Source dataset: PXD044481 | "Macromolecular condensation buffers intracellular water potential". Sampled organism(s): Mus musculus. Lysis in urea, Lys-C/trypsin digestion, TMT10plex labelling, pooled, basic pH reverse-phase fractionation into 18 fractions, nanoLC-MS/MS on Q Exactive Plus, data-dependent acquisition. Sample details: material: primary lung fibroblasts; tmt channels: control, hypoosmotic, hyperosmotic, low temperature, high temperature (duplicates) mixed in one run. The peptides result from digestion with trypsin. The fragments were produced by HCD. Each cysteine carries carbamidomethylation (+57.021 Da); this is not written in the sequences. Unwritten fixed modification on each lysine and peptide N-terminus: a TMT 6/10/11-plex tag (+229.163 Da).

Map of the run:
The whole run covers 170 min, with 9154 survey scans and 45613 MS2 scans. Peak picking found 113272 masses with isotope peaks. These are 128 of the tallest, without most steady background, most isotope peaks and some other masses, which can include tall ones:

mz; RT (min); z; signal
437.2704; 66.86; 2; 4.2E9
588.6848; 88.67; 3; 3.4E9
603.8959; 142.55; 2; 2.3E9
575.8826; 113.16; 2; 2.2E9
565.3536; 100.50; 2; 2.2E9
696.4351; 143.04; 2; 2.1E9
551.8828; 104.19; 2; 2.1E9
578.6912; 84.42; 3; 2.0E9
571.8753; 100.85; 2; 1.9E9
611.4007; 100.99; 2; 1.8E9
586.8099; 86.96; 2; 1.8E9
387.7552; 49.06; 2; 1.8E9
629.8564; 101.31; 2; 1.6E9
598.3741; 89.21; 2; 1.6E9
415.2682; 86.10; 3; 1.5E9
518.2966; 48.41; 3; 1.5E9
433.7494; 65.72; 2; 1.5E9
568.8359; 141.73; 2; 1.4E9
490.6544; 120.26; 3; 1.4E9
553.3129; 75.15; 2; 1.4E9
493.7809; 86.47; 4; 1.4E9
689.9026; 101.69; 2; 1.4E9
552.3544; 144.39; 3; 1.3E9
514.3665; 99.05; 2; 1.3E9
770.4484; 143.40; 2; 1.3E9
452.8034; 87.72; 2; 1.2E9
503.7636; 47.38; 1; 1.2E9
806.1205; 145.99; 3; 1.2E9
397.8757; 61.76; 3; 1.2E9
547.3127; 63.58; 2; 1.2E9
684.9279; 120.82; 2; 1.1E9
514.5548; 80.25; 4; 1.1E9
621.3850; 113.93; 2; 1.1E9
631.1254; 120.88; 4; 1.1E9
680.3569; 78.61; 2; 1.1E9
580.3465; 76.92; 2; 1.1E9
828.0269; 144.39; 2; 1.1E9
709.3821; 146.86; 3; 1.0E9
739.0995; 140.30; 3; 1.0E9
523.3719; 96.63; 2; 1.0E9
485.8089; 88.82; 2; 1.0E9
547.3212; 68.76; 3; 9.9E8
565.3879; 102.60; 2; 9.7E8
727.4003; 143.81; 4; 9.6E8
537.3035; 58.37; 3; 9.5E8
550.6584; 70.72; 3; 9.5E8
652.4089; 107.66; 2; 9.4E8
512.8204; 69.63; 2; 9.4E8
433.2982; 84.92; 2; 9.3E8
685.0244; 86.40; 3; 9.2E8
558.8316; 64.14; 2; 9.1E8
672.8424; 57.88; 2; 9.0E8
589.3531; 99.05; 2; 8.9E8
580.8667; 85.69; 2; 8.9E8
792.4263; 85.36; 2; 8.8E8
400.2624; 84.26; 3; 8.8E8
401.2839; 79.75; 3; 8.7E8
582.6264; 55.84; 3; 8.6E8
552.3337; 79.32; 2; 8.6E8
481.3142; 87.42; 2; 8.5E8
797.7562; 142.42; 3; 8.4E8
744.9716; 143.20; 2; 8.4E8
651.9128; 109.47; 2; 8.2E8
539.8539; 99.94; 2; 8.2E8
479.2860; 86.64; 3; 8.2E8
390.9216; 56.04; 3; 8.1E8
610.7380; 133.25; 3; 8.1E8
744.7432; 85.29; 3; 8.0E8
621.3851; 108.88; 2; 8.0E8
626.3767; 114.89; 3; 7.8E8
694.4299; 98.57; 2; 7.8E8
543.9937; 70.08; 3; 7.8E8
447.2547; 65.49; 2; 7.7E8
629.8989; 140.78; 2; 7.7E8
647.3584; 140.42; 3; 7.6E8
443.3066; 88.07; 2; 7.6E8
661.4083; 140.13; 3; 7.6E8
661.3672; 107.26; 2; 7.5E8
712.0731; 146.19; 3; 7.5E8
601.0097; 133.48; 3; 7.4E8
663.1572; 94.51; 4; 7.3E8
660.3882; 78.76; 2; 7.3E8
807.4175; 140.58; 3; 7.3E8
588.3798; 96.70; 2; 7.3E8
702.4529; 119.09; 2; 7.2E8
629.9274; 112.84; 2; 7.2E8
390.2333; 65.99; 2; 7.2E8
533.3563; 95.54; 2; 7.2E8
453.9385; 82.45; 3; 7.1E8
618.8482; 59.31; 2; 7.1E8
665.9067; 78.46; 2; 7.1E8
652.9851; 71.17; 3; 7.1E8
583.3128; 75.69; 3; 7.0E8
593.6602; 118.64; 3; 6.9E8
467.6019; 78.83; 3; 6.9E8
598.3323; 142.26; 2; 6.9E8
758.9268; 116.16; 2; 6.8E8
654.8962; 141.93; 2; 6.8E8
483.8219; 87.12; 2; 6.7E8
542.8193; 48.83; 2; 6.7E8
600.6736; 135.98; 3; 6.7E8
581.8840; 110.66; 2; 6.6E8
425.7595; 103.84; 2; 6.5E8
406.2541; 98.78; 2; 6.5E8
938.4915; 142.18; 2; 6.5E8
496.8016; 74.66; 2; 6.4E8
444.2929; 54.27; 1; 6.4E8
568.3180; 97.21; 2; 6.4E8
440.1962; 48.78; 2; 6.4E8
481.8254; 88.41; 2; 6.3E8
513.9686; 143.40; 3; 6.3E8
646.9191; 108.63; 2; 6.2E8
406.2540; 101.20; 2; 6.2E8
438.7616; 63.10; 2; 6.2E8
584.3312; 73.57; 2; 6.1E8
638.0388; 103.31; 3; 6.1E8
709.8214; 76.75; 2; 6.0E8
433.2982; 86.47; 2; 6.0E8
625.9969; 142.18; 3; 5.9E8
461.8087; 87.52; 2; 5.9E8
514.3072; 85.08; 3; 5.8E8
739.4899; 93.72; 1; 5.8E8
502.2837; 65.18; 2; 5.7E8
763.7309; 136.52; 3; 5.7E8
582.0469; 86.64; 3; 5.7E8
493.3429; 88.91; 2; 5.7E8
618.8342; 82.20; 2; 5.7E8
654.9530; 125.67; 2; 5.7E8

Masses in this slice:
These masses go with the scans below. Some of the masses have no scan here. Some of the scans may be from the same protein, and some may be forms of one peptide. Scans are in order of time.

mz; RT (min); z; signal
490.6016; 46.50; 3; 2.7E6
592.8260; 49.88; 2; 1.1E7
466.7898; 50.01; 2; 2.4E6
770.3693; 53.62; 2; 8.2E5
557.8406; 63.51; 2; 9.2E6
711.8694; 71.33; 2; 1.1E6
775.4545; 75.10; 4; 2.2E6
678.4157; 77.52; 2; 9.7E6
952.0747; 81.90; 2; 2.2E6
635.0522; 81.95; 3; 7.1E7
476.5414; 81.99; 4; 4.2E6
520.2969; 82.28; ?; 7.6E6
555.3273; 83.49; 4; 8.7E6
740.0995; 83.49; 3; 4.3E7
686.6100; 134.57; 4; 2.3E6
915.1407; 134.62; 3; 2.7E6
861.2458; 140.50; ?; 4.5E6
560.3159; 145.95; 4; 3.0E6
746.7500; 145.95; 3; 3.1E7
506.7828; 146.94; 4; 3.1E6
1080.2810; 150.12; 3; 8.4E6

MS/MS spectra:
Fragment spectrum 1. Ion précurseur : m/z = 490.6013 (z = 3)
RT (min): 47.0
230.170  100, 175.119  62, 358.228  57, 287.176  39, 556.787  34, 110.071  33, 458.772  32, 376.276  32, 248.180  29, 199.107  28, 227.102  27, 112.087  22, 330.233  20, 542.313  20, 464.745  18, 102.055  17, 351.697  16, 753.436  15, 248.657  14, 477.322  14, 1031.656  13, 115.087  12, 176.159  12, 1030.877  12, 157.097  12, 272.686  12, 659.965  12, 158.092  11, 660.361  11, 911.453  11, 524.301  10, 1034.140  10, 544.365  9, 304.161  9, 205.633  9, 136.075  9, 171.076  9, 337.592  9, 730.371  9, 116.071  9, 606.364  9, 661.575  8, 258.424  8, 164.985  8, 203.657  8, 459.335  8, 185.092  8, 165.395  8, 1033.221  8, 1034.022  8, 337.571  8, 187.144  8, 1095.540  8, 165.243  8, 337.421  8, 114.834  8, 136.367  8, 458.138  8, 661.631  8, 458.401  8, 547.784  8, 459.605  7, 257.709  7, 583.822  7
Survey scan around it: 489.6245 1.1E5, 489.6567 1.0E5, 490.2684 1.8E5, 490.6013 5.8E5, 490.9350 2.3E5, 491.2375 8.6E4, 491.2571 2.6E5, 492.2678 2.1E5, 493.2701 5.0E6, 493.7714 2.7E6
Top hit: QPSPEELRER, firm
Marked peaks: {"y1 +R": 175.119, "y2 +E": 304.161, "y4²⁺ +LR": 287.176, "y5²⁺ +E": 351.697, "y7²⁺ +PE": 464.745, "y9²⁺ +PS": 556.787, "b1 +Q": 358.228, "b3 +PS": 542.313, "b8²⁺": 583.822, "y1-NH3": 158.092, "y7-NH3": 911.453, "y9-NH3": 1095.540, "y9-H2O²⁺": 547.784, "b3-H2O": 524.301, "a1": 330.233, "E immonium": 102.055, "R-NH3 immonium": 112.087, "intact tag": 230.170}

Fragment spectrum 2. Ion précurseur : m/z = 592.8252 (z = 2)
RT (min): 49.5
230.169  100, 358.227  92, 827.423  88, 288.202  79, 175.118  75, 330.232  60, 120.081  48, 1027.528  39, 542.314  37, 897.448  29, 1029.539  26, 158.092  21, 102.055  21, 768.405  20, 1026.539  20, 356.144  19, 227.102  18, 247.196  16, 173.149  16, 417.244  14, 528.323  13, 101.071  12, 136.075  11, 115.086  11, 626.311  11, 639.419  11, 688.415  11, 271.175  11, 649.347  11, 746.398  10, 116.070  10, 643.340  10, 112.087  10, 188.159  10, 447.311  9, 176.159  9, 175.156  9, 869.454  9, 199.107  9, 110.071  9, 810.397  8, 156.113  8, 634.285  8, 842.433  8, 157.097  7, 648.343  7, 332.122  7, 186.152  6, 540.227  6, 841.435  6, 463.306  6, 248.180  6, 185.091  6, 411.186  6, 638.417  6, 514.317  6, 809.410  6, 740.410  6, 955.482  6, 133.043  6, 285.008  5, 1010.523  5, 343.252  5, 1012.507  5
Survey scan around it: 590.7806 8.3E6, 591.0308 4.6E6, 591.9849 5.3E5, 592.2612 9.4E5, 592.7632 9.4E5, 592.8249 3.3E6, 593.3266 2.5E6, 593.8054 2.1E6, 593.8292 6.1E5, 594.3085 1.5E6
Relative to scan 1, the neutral mass is about 285.15 Da lighter. Recurring here: scan 1's b1, b3 and y1.
Top hit: QPSPEELR, firm
Marked peaks: {"y1 +R": 175.118, "y2 +L": 288.202, "y3 +E": 417.244, "y5 +PE": 643.340, "y7 +PS": 827.423, "b1 +Q": 358.227, "b3 +PS": 542.314, "b5 +PE": 768.405, "b6 +E": 897.448, "b7 +L": 1010.523, "y1-NH3": 158.092, "y2-NH3": 271.175, "y5-NH3": 626.311, "y7-H2O": 809.410, "y7-NH3": 810.397, "a1": 330.232, "a3": 514.317, "a5": 740.410, "a6": 869.454, "int. PS-CO": 157.097, "int. PS": 185.091, "int. PE-CO": 199.107, "int. PE": 227.102, "int. PEE": 356.144, "int. PSPE": 411.186, "int. PSPEE": 540.227, "Q immonium": 101.071, "E immonium": 102.055, "R-NH3 immonium": 112.087, "intact tag": 230.169}

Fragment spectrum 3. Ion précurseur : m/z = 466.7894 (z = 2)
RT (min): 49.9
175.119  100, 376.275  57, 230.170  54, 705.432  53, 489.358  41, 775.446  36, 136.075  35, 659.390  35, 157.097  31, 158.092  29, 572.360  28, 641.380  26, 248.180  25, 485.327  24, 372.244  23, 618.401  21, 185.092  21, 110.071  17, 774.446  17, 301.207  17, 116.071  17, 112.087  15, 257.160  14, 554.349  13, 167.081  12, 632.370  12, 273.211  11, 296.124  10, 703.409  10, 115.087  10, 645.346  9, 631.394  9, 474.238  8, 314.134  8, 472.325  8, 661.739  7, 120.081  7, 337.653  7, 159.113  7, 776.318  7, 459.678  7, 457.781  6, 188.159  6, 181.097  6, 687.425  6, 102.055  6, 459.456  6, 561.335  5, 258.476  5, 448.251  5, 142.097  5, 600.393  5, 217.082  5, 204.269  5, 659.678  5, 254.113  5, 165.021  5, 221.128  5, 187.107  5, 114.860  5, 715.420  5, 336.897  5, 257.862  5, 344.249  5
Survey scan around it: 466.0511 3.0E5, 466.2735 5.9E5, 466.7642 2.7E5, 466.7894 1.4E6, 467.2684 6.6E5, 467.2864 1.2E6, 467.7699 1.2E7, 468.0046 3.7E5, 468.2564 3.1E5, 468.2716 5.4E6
Top hit: AALSSVR, firm
Marked peaks: {"y1 +R": 175.119, "y4 +SSV": 448.251, "y5 +L": 561.335, "y6 +A": 632.370, "b1 +A": 301.207, "b2 +A": 372.244, "b3 +L": 485.327, "b4 +S": 572.360, "b5 +S": 659.390, "y1-NH3": 158.092, "y2-NH3": 257.160, "b4-H2O": 554.349, "b5-H2O": 641.380, "a1": 273.211, "a2": 344.249, "a5": 631.394, "precursor-H2O²⁺": 457.781, "R-NH3 immonium": 112.087, "intact tag": 230.170}

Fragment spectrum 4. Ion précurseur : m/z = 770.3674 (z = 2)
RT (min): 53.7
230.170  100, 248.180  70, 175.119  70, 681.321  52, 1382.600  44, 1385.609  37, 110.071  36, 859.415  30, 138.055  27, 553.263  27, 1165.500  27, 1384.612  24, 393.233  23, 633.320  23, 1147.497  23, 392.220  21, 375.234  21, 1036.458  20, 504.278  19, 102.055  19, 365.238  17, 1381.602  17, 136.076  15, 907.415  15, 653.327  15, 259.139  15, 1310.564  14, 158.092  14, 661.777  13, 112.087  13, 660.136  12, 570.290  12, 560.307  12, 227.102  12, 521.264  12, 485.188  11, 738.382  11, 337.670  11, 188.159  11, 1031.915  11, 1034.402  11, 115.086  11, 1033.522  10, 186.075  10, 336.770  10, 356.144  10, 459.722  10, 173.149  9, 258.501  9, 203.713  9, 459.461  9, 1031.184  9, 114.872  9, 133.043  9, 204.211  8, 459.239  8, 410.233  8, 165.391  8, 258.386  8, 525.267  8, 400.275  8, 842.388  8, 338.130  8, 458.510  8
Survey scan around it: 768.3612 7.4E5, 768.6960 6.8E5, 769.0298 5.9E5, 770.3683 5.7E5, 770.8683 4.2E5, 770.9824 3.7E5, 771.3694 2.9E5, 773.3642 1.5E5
Top hit: YCQPEEEVTR, firm
Marked peaks: {"y1 +R": 175.119, "y3 +VT": 375.234, "y4 +E": 504.278, "y5 +E": 633.320, "y7 +PE": 859.415, "y9 +CQ": 1147.497, "b1 +Y": 393.233, "b2 +C": 553.263, "b3 +Q": 681.321, "b5 +PE": 907.415, "b6 +E": 1036.458, "b7 +E": 1165.500, "y1-NH3": 158.092, "y2-NH3": 259.139, "y7-NH3": 842.388, "a1": 365.238, "a2": 525.267, "a3": 653.327, "int. PEE": 356.144, "int. PEEE": 485.188, "E immonium": 102.055, "R-NH3 immonium": 112.087, "C(cam) immonium": 133.043, "Y immonium": 136.076, "intact tag": 230.170}

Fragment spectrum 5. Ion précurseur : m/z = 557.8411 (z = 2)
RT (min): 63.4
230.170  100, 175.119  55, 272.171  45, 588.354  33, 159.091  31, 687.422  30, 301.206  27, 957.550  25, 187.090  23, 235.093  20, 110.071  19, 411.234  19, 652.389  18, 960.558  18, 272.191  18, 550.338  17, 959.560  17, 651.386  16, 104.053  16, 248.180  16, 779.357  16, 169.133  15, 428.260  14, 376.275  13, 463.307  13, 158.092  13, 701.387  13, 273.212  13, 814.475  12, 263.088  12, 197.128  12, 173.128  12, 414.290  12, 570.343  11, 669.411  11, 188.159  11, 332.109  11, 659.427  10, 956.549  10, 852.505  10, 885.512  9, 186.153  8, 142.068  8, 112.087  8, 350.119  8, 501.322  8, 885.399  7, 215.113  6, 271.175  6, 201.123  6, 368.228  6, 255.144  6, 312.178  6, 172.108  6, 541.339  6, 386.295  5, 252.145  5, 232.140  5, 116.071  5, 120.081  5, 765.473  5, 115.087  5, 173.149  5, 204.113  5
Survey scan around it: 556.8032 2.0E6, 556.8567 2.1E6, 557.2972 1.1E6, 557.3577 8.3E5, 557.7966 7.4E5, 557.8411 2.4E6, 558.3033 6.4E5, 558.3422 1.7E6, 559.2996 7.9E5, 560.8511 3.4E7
Top hit: AISSVPVGR, firm
Marked peaks: {"y1 +R": 175.119, "y2 +G": 232.140, "y4 +PV": 428.260, "y7 +SSV": 701.387, "y8 +I": 814.475, "b1 +A": 301.206, "b2 +I": 414.290, "b3 +S": 501.322, "b4 +S": 588.354, "b5 +V": 687.422, "y1-NH3": 158.092, "y2-NH3": 215.113, "y4-NH3": 411.234, "b4-H2O": 570.343, "b5-H2O": 669.411, "a1": 273.212, "a2": 386.295, "a5": 659.427, "R-NH3 immonium": 112.087, "intact tag": 230.170}

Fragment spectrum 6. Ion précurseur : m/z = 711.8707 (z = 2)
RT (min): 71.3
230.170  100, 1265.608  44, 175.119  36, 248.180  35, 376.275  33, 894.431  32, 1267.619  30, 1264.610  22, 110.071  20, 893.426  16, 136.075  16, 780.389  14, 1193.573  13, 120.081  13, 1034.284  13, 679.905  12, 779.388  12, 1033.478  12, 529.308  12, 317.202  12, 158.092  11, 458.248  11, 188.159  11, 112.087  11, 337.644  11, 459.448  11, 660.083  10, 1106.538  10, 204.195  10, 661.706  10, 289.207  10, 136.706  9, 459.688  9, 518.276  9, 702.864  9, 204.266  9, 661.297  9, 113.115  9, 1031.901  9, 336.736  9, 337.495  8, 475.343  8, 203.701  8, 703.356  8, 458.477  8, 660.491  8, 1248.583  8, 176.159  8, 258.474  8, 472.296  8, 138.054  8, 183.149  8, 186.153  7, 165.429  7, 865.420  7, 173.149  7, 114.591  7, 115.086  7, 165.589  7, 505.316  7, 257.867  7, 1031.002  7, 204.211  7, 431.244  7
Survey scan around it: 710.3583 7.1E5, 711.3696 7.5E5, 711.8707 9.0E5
Top hit: SNSFNNPLGSR at M+1, firm
Marked peaks: {"y1 +R": 175.119, "y5": 529.308, "b1 +S": 317.202, "b2 +N": 431.244, "b3 +S": 518.276, "b5 +FN": 779.388, "b6 +N": 893.426, "y1-NH3": 158.092, "a1": 289.207, "R-NH3 immonium": 112.087, "F immonium": 120.081, "intact tag": 230.170, "b5+i": 780.389, "b6+i": 894.431}

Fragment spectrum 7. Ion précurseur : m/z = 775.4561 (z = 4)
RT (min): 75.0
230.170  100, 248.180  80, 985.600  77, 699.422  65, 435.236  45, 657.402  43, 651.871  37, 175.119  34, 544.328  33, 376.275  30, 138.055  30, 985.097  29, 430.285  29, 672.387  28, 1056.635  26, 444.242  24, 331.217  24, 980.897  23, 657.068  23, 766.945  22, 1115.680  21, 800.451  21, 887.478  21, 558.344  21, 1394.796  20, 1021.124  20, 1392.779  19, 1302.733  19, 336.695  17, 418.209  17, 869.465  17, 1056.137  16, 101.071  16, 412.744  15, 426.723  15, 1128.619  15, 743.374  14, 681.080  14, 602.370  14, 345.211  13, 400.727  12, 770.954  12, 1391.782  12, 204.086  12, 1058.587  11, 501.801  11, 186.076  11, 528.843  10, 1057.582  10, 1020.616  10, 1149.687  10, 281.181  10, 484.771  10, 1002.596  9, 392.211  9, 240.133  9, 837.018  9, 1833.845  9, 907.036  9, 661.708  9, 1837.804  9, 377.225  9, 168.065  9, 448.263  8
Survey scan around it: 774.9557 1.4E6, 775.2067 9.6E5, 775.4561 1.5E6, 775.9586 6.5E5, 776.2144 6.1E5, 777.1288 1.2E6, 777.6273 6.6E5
Top hit: TVNQQSVAAPTVKEEKPPEK at M+2, firm
Marked peaks: {"y1 +K": 376.275, "y3 +PE": 602.370, "y4 +P": 699.422, "y5²⁺ +K": 528.843, "y11²⁺": 985.097, "y11³⁺": 657.068, "y12²⁺ +A": 1020.616, "y13²⁺ +A": 1056.137, "b1 +T": 331.217, "b2 +V": 430.285, "b3 +N": 544.328, "b4 +Q": 672.387, "b5 +Q": 800.451, "b6 +S": 887.478, "b8 +VA": 1057.582, "b9 +A": 1128.619, "b6-H2O": 869.465, "int. AAP": 240.133, "Q immonium": 101.071, "intact tag": 230.170, "y11³⁺+i": 657.402, "y11²⁺+i": 985.600, "y12²⁺+i": 1021.124, "y13²⁺+i": 1056.635, "b8+i": 1058.587}

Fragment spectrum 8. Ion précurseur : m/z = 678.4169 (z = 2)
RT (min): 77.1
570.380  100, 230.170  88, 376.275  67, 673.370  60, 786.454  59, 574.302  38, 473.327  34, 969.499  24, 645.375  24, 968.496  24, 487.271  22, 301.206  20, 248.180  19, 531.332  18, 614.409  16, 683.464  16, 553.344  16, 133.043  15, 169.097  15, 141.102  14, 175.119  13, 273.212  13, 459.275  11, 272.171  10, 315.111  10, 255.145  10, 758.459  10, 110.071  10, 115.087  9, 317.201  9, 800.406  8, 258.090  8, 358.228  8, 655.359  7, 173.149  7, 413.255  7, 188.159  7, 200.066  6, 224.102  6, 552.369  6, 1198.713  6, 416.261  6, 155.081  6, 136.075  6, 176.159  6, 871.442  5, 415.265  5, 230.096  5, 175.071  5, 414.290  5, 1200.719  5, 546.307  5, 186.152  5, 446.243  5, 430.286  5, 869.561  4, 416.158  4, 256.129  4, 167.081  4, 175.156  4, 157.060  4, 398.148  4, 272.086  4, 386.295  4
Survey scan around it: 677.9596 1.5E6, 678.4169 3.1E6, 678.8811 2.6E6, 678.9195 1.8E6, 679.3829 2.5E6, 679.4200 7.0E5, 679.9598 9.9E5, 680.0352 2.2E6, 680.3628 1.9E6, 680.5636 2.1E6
Top hit: AGESVLPPK, firm
Marked peaks: {"y1 +K": 376.275, "y2 +P": 473.327, "y3 +P": 570.380, "y4 +L": 683.464, "y6 +SV": 869.561, "b1 +A": 301.206, "b2 +G": 358.228, "b3 +E": 487.271, "b4 +S": 574.302, "b5 +V": 673.370, "b6 +L": 786.454, "y3-H2O": 552.369, "b5-H2O": 655.359, "a1": 273.212, "a3": 459.275, "a4": 546.307, "a5": 645.375, "a6": 758.459, "intact tag": 230.170}

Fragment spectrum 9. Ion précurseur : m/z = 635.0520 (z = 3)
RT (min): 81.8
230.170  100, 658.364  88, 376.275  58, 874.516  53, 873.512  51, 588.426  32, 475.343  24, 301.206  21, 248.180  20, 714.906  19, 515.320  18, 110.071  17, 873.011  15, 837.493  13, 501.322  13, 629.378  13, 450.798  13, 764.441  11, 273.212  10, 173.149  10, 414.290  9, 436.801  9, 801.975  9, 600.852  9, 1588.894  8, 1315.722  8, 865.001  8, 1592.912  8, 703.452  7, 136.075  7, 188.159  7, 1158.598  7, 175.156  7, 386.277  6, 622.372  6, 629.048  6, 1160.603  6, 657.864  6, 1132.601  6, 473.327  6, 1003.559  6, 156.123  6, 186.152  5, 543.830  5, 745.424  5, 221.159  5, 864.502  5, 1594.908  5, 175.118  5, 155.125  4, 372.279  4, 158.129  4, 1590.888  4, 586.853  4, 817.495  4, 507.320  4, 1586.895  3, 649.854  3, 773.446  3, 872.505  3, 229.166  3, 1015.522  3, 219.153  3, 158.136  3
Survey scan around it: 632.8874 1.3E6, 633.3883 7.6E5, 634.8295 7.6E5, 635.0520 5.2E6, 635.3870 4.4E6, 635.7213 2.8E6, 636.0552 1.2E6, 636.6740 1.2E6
Top hit: ALKEEGNDLVK, firm
Marked peaks: {"y1 +K": 376.275, "y2 +V": 475.343, "y3 +L": 588.426, "y4 +D": 703.452, "y5 +N": 817.495, "y6 +G": 874.516, "y7 +E": 1003.559, "y8 +E": 1132.601, "y10²⁺ +LK": 801.975, "b1 +A": 301.206, "b2 +L": 414.290, "b3²⁺ +K": 386.277, "b4²⁺ +E": 450.798, "b5²⁺ +E": 515.320, "b6²⁺ +G": 543.830, "b7²⁺ +N": 600.852, "b8 +D": 1315.722, "b8²⁺": 658.364, "b9²⁺ +L": 714.906, "b10²⁺ +V": 764.441, "b8-NH3²⁺": 649.854, "a1": 273.212, "precursor-H2O³⁺": 629.048, "precursor-NH3³⁺": 629.378, "intact tag": 230.170}

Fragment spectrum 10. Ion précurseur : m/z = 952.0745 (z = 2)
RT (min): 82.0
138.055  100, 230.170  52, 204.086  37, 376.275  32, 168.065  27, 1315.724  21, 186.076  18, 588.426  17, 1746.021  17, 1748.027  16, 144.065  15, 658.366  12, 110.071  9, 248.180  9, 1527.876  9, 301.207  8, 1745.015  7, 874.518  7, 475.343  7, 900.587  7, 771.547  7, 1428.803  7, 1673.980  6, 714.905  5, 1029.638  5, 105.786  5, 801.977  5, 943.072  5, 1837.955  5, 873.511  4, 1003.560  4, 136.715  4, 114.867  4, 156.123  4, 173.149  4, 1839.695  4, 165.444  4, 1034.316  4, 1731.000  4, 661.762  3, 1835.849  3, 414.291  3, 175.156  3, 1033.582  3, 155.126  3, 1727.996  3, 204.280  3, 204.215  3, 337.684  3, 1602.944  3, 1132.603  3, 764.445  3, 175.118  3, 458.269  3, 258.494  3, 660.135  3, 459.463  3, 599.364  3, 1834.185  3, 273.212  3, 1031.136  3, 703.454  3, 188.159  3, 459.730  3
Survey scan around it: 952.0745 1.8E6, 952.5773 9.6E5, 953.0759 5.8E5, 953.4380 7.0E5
Same neutral mass as scan 9, at another charge and at about the same time. Shared peaks include that scan's y1, y2, y3, y4, y6, y7, y8 and y10²⁺.
Top hit: ALKEEGNDLVK, firm
Marked peaks: {"y1 +K": 376.275, "y2 +V": 475.343, "y3 +L": 588.426, "y4 +D": 703.454, "y6 +GN": 874.518, "y7 +E": 1003.560, "y8 +E": 1132.603, "y10 +LK": 1602.944, "y10²⁺": 801.977, "b1 +A": 301.207, "b2 +L": 414.291, "b3 +K": 771.547, "b4 +E": 900.587, "b5 +E": 1029.638, "b8 +GND": 1315.724, "b8²⁺": 658.366, "b9 +L": 1428.803, "b9²⁺": 714.905, "b10 +V": 1527.876, "b10²⁺": 764.445, "a1": 273.212, "precursor-H2O²⁺": 943.072, "intact tag": 230.170}

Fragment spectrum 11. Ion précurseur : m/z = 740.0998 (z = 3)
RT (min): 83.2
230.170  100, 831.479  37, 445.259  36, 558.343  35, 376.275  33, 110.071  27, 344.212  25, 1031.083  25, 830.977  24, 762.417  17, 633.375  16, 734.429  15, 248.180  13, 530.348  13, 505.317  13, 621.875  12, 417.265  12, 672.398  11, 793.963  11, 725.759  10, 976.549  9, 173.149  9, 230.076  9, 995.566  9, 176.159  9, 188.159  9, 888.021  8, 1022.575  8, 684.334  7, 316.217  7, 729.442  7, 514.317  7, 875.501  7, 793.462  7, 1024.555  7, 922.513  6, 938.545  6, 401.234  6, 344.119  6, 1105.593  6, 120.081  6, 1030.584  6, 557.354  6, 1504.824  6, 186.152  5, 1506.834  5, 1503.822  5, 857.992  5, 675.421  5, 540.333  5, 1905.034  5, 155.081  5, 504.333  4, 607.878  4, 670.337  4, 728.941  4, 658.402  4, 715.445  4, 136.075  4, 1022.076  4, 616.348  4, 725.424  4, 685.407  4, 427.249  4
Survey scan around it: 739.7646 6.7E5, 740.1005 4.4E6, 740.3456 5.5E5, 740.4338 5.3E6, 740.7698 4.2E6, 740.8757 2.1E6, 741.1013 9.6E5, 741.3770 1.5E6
Top hit: NTLPTKETIEQEK, firm
Marked peaks: {"y1 +K": 376.275, "y2 +E": 505.317, "y3 +Q": 633.375, "y4 +E": 762.417, "y5 +I": 875.501, "y6 +T": 976.549, "y7 +E": 1105.593, "y10²⁺ +PTK": 830.977, "b1 +N": 344.212, "b2 +T": 445.259, "b3 +L": 558.343, "b6²⁺ +PTK": 557.354, "b7²⁺ +E": 621.875, "b8²⁺ +T": 672.398, "b9²⁺ +I": 728.941, "b10²⁺ +E": 793.462, "y3-NH3": 616.348, "b2-H2O": 427.249, "b3-H2O": 540.333, "a1": 316.217, "a2": 417.265, "a3": 530.348, "precursor-NH3³⁺": 734.429, "int. PTKE": 685.407, "intact tag": 230.170, "b9²⁺+i": 729.442, "b10²⁺+i": 793.963, "y10²⁺+i": 831.479}

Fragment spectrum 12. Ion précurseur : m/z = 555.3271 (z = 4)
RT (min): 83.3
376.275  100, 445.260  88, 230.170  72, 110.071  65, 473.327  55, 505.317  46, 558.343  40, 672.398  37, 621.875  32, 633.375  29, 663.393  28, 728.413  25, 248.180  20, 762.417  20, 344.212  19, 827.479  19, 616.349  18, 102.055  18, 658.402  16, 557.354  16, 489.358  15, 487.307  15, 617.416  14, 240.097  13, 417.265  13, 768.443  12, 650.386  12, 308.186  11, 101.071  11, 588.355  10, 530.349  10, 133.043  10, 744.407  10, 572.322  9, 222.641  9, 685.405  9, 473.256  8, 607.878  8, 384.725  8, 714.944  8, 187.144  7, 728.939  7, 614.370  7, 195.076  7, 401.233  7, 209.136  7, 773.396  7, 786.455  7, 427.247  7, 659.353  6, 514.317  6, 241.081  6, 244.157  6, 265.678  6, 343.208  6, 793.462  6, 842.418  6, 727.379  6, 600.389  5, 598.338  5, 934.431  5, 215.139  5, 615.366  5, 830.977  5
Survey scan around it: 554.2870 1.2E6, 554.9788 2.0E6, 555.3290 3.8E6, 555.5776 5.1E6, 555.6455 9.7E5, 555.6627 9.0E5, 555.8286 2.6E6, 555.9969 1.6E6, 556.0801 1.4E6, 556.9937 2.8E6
The same neutral mass as scan 11, at another charge and at about the same time. The peaks in common include that scan's b8²⁺, b9²⁺, b10²⁺, y1, y2, y3, y4 and y10²⁺.
Top hit: NTLPTKETIEQEK, firm
Marked peaks: {"y1 +K": 376.275, "y2 +E": 505.317, "y3 +Q": 633.375, "y4 +E": 762.417, "y10²⁺": 830.977, "b1 +N": 344.212, "b2 +T": 445.260, "b3 +L": 558.343, "b6²⁺ +PTK": 557.354, "b7²⁺ +E": 621.875, "b8²⁺ +T": 672.398, "b9²⁺ +I": 728.939, "b10²⁺ +E": 793.462, "y2-H2O": 487.307, "y2-H2O²⁺": 244.157, "y3-H2O": 615.366, "y3-NH3": 616.349, "y3-H2O²⁺": 308.186, "y4-H2O": 744.407, "b2-H2O": 427.247, "b8-H2O²⁺": 663.393, "a2": 417.265, "a3": 530.349, "int. TL-CO": 187.144, "int. TL": 215.139, "int. TKE": 588.355, "int. PTKE": 685.405, "int. PTKET": 786.455, "Q immonium": 101.071, "E immonium": 102.055, "intact tag": 230.170}
Probably mixed in: ENVSNCIQLK (3+, m/z 554.98): b2 473.256, y2 489.358, b3 572.322, y3 617.416, b4 659.353, b5 773.396

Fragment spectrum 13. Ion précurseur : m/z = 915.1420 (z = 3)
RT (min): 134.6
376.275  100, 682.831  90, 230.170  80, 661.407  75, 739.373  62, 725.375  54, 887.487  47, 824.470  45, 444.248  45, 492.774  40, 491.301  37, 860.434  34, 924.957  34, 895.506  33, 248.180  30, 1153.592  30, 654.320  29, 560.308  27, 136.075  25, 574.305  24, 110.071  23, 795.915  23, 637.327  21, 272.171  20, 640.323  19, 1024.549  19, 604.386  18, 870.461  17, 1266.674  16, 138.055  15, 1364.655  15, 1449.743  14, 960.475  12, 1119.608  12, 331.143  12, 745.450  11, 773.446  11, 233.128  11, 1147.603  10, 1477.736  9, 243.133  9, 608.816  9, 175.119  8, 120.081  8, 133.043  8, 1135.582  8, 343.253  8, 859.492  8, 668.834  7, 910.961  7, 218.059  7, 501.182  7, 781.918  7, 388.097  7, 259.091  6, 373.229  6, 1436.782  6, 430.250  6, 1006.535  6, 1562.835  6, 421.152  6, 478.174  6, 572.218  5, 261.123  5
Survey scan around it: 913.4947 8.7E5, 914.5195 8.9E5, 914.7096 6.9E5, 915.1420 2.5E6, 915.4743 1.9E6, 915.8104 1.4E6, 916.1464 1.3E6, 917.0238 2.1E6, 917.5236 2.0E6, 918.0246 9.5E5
Top hit: RSGSGVNPYCGLIEEAYGLDK, firm
Marked peaks: {"y1 +K": 376.275, "y2 +D": 491.301, "y3 +L": 604.386, "y4 +G": 661.407, "y5 +Y": 824.470, "y6 +A": 895.506, "y7 +E": 1024.549, "y8 +E": 1153.592, "y9 +I": 1266.674, "y11 +GL": 1436.782, "b6": 773.446, "b7 +N": 887.487, "b7²⁺": 444.248, "b8²⁺ +P": 492.774, "b9 +Y": 1147.603, "b9²⁺": 574.305, "b10²⁺ +C": 654.320, "b11 +G": 1364.655, "b11²⁺": 682.831, "b12 +L": 1477.736, "b12²⁺": 739.373, "b13²⁺ +I": 795.915, "b14²⁺ +E": 860.434, "b15²⁺ +E": 924.957, "b16²⁺ +A": 960.475, "y7-H2O": 1006.535, "y8-H2O": 1135.582, "b7-NH3": 870.461, "a6": 745.450, "a7": 859.492, "a9": 1119.608, "a12": 1449.743, "int. CG": 218.059, "int. PY-CO": 233.128, "int. IE": 243.133, "int. EE": 259.091, "int. PY": 261.123, "int. CGL": 331.143, "int. PYC": 421.152, "int. PYCG": 478.174, "C(cam) immonium": 133.043, "Y immonium": 136.075, "intact tag": 230.170}

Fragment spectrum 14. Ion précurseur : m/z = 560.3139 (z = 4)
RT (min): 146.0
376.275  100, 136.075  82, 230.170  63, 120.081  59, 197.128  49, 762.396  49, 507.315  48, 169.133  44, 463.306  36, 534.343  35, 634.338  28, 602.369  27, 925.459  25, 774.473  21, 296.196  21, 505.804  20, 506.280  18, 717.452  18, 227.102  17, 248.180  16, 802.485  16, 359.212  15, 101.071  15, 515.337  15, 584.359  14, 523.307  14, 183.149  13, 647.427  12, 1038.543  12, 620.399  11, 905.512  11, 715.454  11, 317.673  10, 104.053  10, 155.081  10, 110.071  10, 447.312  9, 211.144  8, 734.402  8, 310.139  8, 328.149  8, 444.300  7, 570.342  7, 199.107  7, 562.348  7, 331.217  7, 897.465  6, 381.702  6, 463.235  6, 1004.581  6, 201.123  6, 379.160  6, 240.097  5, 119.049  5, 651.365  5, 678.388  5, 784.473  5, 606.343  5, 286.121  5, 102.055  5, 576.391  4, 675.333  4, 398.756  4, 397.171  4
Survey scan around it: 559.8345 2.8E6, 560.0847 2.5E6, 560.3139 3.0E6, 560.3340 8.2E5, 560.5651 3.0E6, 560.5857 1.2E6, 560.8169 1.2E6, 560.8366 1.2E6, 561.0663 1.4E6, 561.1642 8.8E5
Top hit: EFQQYLPVVMGPLMK, firm
Marked peaks: {"y1 +K": 376.275, "y2 +M": 507.315, "y3 +L": 620.399, "y4 +P": 717.452, "y5 +G": 774.473, "y6 +M": 905.512, "y7 +V": 1004.581, "b1 +E": 359.212, "b2 +F": 506.280, "b3 +Q": 634.338, "b4 +Q": 762.396, "b5 +Y": 925.459, "b6 +L": 1038.543, "a1": 331.217, "a3": 606.343, "a4": 734.402, "a5": 897.465, "int. GP": 155.081, "int. PV-CO": 169.133, "int. LP-CO": 183.149, "int. PV": 197.128, "int. LP": 211.144, "int. MGP": 286.121, "int. PVV": 296.196, "Q immonium": 101.071, "E immonium": 102.055, "M immonium": 104.053, "F immonium": 120.081, "Y immonium": 136.075, "intact tag": 230.170}

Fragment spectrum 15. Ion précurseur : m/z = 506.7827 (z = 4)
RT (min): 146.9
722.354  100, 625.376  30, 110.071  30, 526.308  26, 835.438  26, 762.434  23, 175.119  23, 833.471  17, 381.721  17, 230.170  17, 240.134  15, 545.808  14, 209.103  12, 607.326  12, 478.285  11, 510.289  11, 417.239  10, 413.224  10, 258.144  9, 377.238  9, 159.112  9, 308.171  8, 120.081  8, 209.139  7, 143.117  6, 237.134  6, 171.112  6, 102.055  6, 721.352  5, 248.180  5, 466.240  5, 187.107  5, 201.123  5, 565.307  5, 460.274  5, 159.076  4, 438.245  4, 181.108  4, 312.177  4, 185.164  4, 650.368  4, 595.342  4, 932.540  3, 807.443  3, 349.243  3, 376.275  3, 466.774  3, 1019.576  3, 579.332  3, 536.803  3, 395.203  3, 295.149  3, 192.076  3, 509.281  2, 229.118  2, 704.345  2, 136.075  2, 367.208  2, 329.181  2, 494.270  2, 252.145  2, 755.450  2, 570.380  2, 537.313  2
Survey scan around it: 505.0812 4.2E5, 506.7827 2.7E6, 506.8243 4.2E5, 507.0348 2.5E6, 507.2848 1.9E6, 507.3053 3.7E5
Top hit: FTEDLVASVAHVLTHR, firm
Marked peaks: {"y1 +R": 175.119, "y2 +H": 312.177, "y3 +T": 413.224, "y4 +L": 526.308, "y5 +V": 625.376, "y6 +H": 762.434, "y6²⁺": 381.721, "y7 +A": 833.471, "y7²⁺": 417.239, "y8 +V": 932.540, "y8²⁺": 466.774, "y9 +S": 1019.576, "y9²⁺": 510.289, "y10²⁺ +A": 545.808, "y11²⁺ +V": 595.342, "b1 +F": 377.238, "b2 +T": 478.285, "b3 +E": 607.326, "b4 +D": 722.354, "b5 +L": 835.438, "y2-NH3": 295.149, "y4-NH3": 509.281, "y10-H2O²⁺": 536.803, "b2-H2O": 460.274, "b4-H2O": 704.345, "a1": 349.243, "a3": 579.332, "a5": 807.443, "int. VA-CO": 143.117, "int. AS": 159.076, "int. SV-CO": 159.112, "int. VA": 171.112, "int. AH-CO": 181.108, "int. SV": 187.107, "int. DL-CO": 201.123, "int. AH": 209.103, "int. HV-CO": 209.139, "int. DL": 229.118, "int. HV": 237.134, "int. VAS-H2O": 240.134, "int. VAS": 258.144, "int. VAH": 308.171, "int. ASVA": 329.181, "int. SVAH": 395.203, "E immonium": 102.055, "H immonium": 110.071, "F immonium": 120.081, "intact tag": 230.170}

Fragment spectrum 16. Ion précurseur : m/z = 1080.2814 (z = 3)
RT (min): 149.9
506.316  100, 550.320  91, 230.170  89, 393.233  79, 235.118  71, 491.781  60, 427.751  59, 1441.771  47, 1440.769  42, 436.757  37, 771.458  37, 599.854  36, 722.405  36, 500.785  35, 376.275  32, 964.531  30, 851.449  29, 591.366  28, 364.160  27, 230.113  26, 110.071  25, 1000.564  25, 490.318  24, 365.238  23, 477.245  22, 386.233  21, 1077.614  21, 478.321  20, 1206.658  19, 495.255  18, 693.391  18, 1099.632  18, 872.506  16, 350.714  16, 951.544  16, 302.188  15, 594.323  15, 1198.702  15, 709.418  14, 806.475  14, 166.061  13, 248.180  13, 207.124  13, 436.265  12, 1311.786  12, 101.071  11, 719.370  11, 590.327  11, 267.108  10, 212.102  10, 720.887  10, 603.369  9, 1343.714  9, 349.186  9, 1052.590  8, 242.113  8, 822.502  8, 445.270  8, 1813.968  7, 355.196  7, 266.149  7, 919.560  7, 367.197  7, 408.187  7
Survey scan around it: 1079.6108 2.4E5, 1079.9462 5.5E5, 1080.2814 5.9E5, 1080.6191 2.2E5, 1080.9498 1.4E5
Top hit: YLPPATQVVLVSATLP(+15.99)HEILEMTNK, fair; YLPPATQVVLVSATLPH(+15.99)EILEMTNK, speculative
Marked peaks for the first candidate: {"y1 +K": 376.275, "y2 +N": 490.318, "y3 +T": 591.366, "y4 +M": 722.405, "y5 +E": 851.449, "y6 +L": 964.531, "y7 +I": 1077.614, "y8 +E": 1206.658, "y9 +H": 1343.714, "b1 +Y": 393.233, "b2 +L": 506.316, "b3 +P": 603.369, "b5 +PA": 771.458, "b6 +T": 872.506, "b7 +Q": 1000.564, "b8 +V": 1099.632, "b9 +V": 1198.702, "b10 +L": 1311.786, "a1": 365.238, "a2": 478.321, "int. PPA": 266.149, "int. PPAT": 367.197, "int. PPATQ": 495.255, "int. PPATQV": 594.323, "Q immonium": 101.071, "H immonium": 110.071, "intact tag": 230.170}

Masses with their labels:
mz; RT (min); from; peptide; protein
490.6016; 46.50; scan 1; QPSPEELRER; Prrc2c
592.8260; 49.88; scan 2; QPSPEELR; Prrc2c
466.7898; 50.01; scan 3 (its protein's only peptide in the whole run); AALSSVR; Zc3h11a (rests on one peptide)
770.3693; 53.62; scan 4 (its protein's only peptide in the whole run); YCQPEEEVTR; Dnajc14 (rests on one peptide)
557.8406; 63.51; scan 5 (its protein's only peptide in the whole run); AISSVPVGR; Lats1 (rests on one peptide)
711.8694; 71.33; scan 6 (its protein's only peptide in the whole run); SNSFNNPLGSR at M+1; Lats1 (rests on one peptide)
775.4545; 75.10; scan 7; TVNQQSVAAPTVKEEKPPEK at M+2; Prrc2c
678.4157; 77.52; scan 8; AGESVLPPK; Prrc2c
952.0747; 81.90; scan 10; ALKEEGNDLVK; Tomm34
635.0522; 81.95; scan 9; ALKEEGNDLVK; Tomm34
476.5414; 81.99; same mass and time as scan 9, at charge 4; ALKEEGNDLVK; Tomm34
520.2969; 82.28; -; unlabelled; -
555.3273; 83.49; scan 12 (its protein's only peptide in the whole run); NTLPTKETIEQEK; Tmsb10 (rests on one peptide)
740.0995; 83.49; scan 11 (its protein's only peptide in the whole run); NTLPTKETIEQEK; Tmsb10 (rests on one peptide)
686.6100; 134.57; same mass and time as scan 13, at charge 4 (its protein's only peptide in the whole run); RSGSGVNPYCGLIEEAYGLDK; Kpna6 (rests on one peptide)
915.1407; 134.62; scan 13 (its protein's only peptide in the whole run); RSGSGVNPYCGLIEEAYGLDK; Kpna6 (rests on one peptide)
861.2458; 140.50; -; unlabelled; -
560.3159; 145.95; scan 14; EFQQYLPVVMGPLMK; Ipo5
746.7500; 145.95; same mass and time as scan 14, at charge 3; EFQQYLPVVMGPLMK; Ipo5
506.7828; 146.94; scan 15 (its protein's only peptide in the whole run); FTEDLVASVAHVLTHR; Meak7 (rests on one peptide)
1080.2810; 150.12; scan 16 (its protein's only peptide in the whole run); YLPPATQVVLVSATLP(+15.99)HEILEMTNK (site uncertain); Eif4a3l1 (rests on one peptide)

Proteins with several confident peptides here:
- Scans 1, 2, 7 and 8: 4 peptides of Protein PRRC2C (Prrc2c, Q3TLH4). These scans cover residues 499-508, 1094-1113 and 1499-1507 of its 2846 residues.
- Scans 5 and 6: 2 peptides of Serine/threonine-protein kinase LATS1 (Lats1, Q8BYR2). These scans cover residues 319-327 and 461-471 of its 1129 residues.